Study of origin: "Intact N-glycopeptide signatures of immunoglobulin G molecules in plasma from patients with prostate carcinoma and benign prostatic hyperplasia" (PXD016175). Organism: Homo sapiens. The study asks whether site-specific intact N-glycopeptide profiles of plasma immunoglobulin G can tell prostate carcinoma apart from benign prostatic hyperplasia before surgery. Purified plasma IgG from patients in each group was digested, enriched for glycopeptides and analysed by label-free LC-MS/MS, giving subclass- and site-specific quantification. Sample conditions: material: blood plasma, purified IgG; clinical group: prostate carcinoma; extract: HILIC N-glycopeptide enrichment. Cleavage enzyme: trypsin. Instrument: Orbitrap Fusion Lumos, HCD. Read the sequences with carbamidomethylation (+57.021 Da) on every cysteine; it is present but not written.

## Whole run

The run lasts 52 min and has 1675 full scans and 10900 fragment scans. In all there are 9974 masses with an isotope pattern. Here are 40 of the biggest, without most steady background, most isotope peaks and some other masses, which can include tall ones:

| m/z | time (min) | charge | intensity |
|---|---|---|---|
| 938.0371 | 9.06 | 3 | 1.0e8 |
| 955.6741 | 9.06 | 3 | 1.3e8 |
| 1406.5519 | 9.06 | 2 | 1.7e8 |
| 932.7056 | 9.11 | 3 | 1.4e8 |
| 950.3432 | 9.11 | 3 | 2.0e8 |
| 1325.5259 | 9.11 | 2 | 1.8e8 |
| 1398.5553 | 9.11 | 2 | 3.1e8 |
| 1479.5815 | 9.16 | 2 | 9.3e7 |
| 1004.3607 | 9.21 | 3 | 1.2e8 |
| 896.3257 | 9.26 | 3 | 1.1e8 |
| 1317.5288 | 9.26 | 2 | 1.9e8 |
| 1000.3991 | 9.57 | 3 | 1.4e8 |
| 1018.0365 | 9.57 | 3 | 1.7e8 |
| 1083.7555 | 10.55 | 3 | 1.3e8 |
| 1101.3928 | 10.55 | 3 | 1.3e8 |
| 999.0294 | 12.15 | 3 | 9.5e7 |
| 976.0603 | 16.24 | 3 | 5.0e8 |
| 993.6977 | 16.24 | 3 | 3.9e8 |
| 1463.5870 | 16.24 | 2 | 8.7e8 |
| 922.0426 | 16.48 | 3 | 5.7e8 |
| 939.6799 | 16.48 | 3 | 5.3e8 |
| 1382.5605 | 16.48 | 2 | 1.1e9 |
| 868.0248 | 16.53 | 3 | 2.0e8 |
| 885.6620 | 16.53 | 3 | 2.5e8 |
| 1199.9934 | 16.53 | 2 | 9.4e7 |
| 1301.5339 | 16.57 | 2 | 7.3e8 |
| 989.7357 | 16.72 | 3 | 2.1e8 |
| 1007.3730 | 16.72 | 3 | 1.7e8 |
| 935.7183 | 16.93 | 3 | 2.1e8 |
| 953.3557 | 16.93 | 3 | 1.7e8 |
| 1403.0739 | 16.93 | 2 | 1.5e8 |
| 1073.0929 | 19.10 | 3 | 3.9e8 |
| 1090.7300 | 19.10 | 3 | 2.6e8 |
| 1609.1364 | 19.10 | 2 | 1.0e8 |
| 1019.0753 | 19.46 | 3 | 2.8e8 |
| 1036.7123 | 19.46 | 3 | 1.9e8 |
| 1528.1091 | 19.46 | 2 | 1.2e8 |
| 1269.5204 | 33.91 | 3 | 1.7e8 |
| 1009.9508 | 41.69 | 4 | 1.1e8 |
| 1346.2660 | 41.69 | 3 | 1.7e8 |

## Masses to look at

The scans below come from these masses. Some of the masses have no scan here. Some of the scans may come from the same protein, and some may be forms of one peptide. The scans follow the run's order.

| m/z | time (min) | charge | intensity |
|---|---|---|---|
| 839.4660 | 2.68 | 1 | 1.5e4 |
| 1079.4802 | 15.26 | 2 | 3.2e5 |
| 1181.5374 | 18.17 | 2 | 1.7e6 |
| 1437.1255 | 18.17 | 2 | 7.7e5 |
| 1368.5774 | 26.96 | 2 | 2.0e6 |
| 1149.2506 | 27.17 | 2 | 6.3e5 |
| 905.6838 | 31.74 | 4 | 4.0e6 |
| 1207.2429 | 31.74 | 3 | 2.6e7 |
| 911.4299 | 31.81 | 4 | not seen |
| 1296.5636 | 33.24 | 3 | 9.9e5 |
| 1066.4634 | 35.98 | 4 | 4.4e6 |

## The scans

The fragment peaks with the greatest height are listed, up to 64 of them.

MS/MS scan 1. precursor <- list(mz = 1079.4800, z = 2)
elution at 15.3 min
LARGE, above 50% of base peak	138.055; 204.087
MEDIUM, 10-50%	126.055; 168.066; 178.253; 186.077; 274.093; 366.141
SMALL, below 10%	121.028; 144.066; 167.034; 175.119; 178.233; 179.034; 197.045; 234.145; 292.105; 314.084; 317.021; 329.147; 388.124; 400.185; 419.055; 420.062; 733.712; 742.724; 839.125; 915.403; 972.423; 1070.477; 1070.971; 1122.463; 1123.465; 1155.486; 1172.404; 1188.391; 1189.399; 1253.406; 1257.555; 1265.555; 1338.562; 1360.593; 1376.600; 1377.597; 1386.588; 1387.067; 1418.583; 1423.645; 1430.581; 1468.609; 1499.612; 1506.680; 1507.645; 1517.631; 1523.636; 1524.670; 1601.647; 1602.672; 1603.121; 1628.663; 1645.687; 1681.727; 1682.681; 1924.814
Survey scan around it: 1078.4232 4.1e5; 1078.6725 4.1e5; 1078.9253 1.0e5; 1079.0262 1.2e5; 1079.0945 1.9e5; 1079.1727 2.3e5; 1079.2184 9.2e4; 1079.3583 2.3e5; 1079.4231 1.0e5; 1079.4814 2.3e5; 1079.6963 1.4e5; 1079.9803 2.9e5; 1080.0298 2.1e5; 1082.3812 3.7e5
Identified fragments:
234.145,y2+
329.147,b3+
400.185,b4+
915.403,y8+
972.423,y18++
1070.477,precursor-H2O++
1070.971,precursor-NH3++
1155.486,y10-NH3+
1430.581,y13+
1499.612,y14-H2O+
1517.631,y14+
1628.663,y15-NH3+
1645.687,y15+
1681.727,b16+
1924.814,b18+
Call: VDNALQSGNSQESVTEQDSK, carrying a sodium ion in place of a proton (+21.982 Da) at an undetermined site
How sure: tentative, 40%
Alternative assignments: none in contention
Source protein: Immunoglobulin kappa light chain (P0DOX7) (or a close relative), if the peptide is right

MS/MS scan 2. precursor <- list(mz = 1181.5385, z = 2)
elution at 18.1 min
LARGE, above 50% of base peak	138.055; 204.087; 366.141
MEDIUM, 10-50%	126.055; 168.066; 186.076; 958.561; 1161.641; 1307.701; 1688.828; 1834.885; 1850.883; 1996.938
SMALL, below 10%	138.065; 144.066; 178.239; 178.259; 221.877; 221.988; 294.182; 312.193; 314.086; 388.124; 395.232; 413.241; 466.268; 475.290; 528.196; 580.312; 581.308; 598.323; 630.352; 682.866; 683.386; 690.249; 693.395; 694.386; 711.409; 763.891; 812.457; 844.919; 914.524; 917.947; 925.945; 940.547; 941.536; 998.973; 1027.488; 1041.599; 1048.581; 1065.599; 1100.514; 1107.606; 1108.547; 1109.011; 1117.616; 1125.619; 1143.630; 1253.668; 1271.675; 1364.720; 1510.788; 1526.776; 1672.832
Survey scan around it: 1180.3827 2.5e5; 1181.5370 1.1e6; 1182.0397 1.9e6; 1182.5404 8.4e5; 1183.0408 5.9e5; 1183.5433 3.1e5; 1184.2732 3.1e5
Identified fragments:
138.055,ox HexNAc fragment
144.066,ox HexNAc fragment
168.066,ox HexNAc-2H2O
186.076,ox HexNAc-H2O
204.087,ox HexNAc
294.182,b3-H2O+
312.193,b3+
366.141,ox HexHexNAc
395.232,b4-H2O+
413.241,b4+
466.268,b5-H2O+
475.290,y4+
528.196,ox Hex2HexNAc
580.312,b6-H2O+
598.323,b6+
630.352,y6-NH3+
682.866,Y2++
693.395,b7-H2O+
694.386,b7-NH3+
711.409,b7+
763.891,Y3++
812.457,b8+
844.919,Y4++
925.945,Y5++
958.561,Y0+
1161.641,Y1+
1307.701,Y1+Fuc+
1364.720,Y2+
1510.788,Y2+Fuc+
1526.776,Y3+
1688.828,Y4+
1850.883,Y5+
Call: TPLTAN[+1403.5073]ITK
How sure: fairly confident, 90%
Alternative assignments: none in contention
Source protein: Immunoglobulin alpha-2 heavy chain (P0DOX2) (or a close relative)

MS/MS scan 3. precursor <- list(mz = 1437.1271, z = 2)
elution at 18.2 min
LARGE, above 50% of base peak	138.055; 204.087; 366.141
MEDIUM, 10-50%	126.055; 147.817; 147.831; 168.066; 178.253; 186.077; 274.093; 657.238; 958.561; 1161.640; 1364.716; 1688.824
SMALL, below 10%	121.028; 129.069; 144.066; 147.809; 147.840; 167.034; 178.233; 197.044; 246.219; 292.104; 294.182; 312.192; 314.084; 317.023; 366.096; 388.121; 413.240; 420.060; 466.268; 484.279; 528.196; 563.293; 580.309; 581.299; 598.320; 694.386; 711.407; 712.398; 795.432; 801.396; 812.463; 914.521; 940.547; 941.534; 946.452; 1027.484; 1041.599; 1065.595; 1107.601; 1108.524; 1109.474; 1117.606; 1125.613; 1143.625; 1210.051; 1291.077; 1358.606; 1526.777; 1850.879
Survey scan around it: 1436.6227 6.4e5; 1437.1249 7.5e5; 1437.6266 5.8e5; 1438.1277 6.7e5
Identified fragments:
138.055,ox HexNAc fragment
144.066,ox HexNAc fragment
168.066,ox HexNAc-2H2O
186.077,ox HexNAc-H2O
204.087,ox HexNAc
274.093,ox NeuAc-H2O
292.104,ox NeuAc
294.182,b3-H2O+
312.192,b3+
366.141,ox HexHexNAc
413.240,b4+
466.268,b5-H2O+
484.279,b5+
528.196,ox Hex2HexNAc
580.309,b6-H2O+
581.299,b6-NH3+
598.320,b6+
657.238,ox HexHexNAcNeuAc
694.386,b7-NH3+
711.407,b7+
795.432,b8-NH3+
812.463,b8+
958.561,Y0+
1161.640,Y1+
1364.716,Y2+
1526.777,Y3+
1688.824,Y4+
1850.879,Y5+
Call: TPLTAN[+1913.6770]ITK with an M+1 precursor
How sure: fairly confident, 90%
Alternative assignments: none in contention
Source protein: Immunoglobulin alpha-2 heavy chain (P0DOX2) (or a close relative)

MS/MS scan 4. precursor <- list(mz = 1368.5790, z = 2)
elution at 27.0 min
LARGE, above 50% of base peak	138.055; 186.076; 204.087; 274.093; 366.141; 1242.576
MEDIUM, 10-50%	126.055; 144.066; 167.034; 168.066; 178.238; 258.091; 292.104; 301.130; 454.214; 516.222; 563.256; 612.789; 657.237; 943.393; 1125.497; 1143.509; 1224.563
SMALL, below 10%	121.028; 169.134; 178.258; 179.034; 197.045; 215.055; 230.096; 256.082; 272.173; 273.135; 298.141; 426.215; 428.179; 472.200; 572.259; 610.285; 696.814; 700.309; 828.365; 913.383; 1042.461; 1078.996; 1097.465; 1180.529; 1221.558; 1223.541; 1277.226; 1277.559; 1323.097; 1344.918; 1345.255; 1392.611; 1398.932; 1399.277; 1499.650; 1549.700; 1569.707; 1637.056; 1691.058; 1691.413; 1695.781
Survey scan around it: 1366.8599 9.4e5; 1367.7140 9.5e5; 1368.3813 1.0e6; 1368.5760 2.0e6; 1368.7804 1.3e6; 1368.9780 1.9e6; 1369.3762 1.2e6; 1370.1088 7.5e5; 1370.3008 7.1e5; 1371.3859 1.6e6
Identified fragments: no assignments
Call: unknown

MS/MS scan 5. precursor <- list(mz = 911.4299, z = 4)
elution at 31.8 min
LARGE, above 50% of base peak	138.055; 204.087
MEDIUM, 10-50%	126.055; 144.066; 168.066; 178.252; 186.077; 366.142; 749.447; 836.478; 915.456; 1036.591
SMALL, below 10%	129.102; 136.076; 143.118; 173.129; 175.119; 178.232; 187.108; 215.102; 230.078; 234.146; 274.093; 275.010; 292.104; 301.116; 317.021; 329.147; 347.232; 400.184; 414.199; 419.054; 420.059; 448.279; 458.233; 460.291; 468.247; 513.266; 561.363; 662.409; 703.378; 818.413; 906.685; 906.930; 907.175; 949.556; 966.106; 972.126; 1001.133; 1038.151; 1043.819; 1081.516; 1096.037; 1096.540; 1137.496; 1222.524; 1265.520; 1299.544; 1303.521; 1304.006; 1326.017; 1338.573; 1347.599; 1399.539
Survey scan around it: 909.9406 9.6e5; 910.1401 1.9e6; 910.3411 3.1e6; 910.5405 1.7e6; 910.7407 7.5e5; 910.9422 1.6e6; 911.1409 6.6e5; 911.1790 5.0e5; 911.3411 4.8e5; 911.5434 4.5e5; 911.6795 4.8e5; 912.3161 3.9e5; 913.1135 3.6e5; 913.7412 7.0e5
Identified fragments:
129.102,y1-H2O+
136.076,Imm-Y
138.055,ox HexNAc fragment
144.066,ox HexNAc fragment
168.066,ox HexNAc-2H2O
186.077,ox HexNAc-H2O
204.087,ox HexNAc
366.142,ox HexHexNAc
448.279,y4+
513.266,Y2+Fuc++++
662.409,y6+
749.447,Y0++
836.478,b7+
949.556,b8+
1036.591,y9+
Call: KGLYIFNLTSLTK with an N-glycan of about 2143 Da, composition not settled, taking the precursor as the M+2 isotope peak
How sure: fairly confident, 90%
Alternative assignments: none in contention
Source protein: Bone morphogenetic protein 3 (BMP3, P12645)

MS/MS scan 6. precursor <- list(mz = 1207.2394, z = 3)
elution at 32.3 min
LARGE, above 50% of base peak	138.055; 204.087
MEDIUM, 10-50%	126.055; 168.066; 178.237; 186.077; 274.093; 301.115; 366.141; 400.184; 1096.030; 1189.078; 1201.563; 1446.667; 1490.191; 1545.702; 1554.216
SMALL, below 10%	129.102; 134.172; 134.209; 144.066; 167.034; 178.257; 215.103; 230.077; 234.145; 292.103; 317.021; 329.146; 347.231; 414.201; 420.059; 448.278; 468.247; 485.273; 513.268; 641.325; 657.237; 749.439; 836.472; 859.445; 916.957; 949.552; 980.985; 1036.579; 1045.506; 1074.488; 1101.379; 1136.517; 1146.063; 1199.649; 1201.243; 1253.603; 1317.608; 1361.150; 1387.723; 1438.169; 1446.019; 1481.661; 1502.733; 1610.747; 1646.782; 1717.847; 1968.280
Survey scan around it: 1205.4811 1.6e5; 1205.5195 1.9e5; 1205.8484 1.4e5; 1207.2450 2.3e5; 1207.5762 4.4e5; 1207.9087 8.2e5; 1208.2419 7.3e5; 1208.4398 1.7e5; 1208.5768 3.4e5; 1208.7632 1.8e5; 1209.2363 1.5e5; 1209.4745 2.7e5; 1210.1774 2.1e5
Identified fragments:
129.102,y1-H2O+
215.103,b2+
234.145,y2+
301.115,int(DNA)
329.146,b3+
347.231,y3+
400.184,b4+
448.278,y4+
485.273,a5+
513.268,b5+
641.325,b6+
749.439,y7+
836.472,y8+
859.445,y16++
916.957,y17++
949.552,y9+
980.985,y18++
1036.579,y10+
1045.506,y19++
1096.030,y20++
1189.078,y22++
1199.649,y11+
1201.243,precursor-H2O+++
1201.563,precursor-NH3+++
1253.603,y23++
1361.150,y25++
1387.723,y13+
1438.169,y27-NH3++
1446.667,y27++
1481.661,y28-NH3++
1490.191,y28++
1502.733,y14+
1545.702,y29-NH3++
1554.216,y29++
1610.747,y30++
Call: VDNALQSGNSQESVTEQDSKDSTYSLSSTLTLSK
How sure: confident, 99%
Alternative assignments: none in contention
Source protein: Immunoglobulin kappa light chain (P0DOX7) (or a close relative)

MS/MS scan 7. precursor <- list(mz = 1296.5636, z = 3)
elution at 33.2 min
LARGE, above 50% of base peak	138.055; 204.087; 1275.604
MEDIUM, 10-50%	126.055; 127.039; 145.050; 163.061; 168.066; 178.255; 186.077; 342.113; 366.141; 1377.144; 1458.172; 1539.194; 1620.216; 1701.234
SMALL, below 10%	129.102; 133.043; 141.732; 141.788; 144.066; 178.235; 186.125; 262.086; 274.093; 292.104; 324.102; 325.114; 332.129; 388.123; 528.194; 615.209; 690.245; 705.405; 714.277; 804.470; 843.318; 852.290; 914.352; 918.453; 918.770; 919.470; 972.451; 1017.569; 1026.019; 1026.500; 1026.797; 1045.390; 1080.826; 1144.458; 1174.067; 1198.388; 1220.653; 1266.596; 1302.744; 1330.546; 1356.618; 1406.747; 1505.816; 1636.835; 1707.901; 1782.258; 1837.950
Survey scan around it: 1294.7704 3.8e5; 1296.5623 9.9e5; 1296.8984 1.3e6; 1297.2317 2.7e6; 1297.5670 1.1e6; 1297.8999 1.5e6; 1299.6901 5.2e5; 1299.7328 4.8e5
Identified fragments:
133.043,Imm-C(cam)
138.055,ox HexNAc fragment
144.066,ox HexNAc fragment
168.066,ox HexNAc-2H2O
186.077,ox HexNAc-H2O
186.125,int(GK)
204.087,ox HexNAc
262.086,int(TC)
324.102,y2-H2O+
332.129,int(MAE)
342.113,y2+
366.141,ox HexHexNAc
528.194,ox Hex2HexNAc
615.209,y5+
705.405,b7+
714.277,y6+
804.470,b8+
843.318,y7+
914.352,y8+
918.453,Y2+++
972.451,Y3+++
1017.569,b10+
1045.390,y9+
1144.458,y10+
1174.067,Y0++
1275.604,Y1++
1302.744,b13+
1330.546,y12+
1377.144,Y2++
1458.172,Y3++
1539.194,Y4++
1620.216,Y5++
Call: LAGKPTHVNVSVVMAEVDGTCY plus an N-glycan near 1541 Da; its composition is open
How sure: fairly confident, 90%
Alternative assignments: none in contention
Source protein: Isoform 1 of Immunoglobulin heavy constant alpha 1 (IGHA1, P01876-1)

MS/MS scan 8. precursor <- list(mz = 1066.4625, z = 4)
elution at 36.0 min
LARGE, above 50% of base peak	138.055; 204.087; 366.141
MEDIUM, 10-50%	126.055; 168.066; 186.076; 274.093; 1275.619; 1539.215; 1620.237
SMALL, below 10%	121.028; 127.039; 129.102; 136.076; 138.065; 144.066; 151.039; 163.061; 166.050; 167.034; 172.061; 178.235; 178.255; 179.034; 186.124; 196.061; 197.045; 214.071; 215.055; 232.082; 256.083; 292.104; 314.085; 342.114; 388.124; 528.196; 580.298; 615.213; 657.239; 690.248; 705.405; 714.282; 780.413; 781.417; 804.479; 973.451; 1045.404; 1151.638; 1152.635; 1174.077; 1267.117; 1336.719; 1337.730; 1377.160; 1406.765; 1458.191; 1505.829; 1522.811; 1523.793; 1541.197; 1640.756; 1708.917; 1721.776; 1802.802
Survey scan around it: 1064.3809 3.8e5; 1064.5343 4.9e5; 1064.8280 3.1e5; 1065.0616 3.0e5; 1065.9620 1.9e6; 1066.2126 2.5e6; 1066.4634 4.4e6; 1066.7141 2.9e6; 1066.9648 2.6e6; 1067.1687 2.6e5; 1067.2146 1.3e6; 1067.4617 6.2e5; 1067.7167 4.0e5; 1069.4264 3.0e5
Identified fragments:
136.076,Imm-Y
138.055,ox HexNAc fragment
144.066,ox HexNAc fragment
168.066,ox HexNAc-2H2O
186.076,ox HexNAc-H2O
186.124,int(GK)
204.087,ox HexNAc
274.093,ox NeuAc-H2O
292.104,ox NeuAc
342.114,y2+
366.141,ox HexHexNAc
528.196,ox Hex2HexNAc
615.213,y5+
657.239,ox HexHexNAcNeuAc
705.405,b7+
714.282,y6+
804.479,b8+
1045.404,y9+
1174.077,Y0++
1275.619,Y1++
1377.160,Y2++
1458.191,Y3++
1539.215,Y4++
1620.237,Y5++
Call: LAGKPTHVN[+1913.6770]VSVVMAEVDGTCY with an M+2 precursor
How sure: fairly confident, 90%
Alternative assignments: none in contention
Source protein: Isoform 1 of Immunoglobulin heavy constant alpha 1 (IGHA1, P01876-1)

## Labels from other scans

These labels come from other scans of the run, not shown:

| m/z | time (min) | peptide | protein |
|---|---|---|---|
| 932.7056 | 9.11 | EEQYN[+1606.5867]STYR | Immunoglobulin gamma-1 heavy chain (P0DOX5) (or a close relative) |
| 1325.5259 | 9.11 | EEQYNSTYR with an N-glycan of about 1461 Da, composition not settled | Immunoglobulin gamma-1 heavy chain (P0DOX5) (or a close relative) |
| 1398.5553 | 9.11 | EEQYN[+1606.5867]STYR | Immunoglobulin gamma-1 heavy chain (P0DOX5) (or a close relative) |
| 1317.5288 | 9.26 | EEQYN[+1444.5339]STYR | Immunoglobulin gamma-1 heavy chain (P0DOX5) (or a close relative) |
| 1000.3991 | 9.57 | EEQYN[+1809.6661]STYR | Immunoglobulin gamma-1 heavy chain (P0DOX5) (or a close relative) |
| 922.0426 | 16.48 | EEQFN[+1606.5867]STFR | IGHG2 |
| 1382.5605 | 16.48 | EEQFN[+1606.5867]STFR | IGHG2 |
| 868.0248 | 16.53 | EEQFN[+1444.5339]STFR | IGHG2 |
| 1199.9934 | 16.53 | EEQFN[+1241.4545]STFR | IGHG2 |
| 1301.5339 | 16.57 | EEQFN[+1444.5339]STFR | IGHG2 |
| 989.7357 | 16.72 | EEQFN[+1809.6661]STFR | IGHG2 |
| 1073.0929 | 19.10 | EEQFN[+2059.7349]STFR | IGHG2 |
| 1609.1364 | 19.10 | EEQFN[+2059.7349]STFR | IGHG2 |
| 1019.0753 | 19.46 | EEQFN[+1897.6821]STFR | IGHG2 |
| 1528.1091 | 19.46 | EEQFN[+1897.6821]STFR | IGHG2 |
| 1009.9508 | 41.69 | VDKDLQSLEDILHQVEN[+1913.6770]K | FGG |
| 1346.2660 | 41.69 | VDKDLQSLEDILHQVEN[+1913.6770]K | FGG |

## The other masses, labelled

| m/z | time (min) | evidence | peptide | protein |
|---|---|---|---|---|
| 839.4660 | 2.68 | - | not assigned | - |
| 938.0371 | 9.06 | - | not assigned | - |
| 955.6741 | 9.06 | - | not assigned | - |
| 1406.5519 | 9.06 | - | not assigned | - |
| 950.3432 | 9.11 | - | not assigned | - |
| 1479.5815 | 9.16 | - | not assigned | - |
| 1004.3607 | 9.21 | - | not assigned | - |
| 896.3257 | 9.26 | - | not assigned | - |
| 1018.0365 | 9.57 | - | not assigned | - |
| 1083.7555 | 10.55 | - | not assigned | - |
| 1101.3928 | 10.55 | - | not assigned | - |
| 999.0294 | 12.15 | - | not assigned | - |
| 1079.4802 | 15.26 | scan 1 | VDNALQSGNSQESVTEQDSK and a sodium ion in place of a proton (+21.982 Da), position not fixed by the fragments (only a guess) | Immunoglobulin kappa light chain (P0DOX7) (or a close relative), if the peptide is right |
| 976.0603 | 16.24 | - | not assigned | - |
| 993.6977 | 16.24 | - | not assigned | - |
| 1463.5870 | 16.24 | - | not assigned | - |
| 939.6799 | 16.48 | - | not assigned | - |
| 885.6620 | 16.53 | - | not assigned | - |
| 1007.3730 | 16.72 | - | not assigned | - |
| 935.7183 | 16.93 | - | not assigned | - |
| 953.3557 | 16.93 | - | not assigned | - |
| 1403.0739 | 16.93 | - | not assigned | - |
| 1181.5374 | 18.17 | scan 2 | TPLTAN[+1403.5073]ITK | Immunoglobulin alpha-2 heavy chain (P0DOX2) (or a close relative) |
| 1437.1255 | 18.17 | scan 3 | TPLTAN[+1913.6770]ITK with an M+1 precursor | Immunoglobulin alpha-2 heavy chain (P0DOX2) (or a close relative) |
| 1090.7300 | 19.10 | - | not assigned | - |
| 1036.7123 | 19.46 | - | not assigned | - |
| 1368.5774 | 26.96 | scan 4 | not assigned | - |
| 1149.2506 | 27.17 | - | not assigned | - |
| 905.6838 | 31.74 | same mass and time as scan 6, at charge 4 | VDNALQSGNSQESVTEQDSKDSTYSLSSTLTLSK | Immunoglobulin kappa light chain (P0DOX7) (or a close relative) |
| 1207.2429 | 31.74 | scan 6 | VDNALQSGNSQESVTEQDSKDSTYSLSSTLTLSK | Immunoglobulin kappa light chain (P0DOX7) (or a close relative) |
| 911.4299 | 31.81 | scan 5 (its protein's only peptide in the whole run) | KGLYIFNLTSLTK, glycosylated (about 2143 Da of glycan, composition uncertain), taking the precursor as the M+2 isotope peak | BMP3 (rests on one peptide) |
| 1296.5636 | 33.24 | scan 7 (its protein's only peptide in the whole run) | LAGKPTHVNVSVVMAEVDGTCY plus an N-glycan near 1541 Da; its composition is open | IGHA1 (rests on one peptide) |
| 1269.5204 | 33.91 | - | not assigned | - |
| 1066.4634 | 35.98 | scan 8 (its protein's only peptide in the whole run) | LAGKPTHVN[+1913.6770]VSVVMAEVDGTCY with an M+2 precursor | IGHA1 (rests on one peptide) |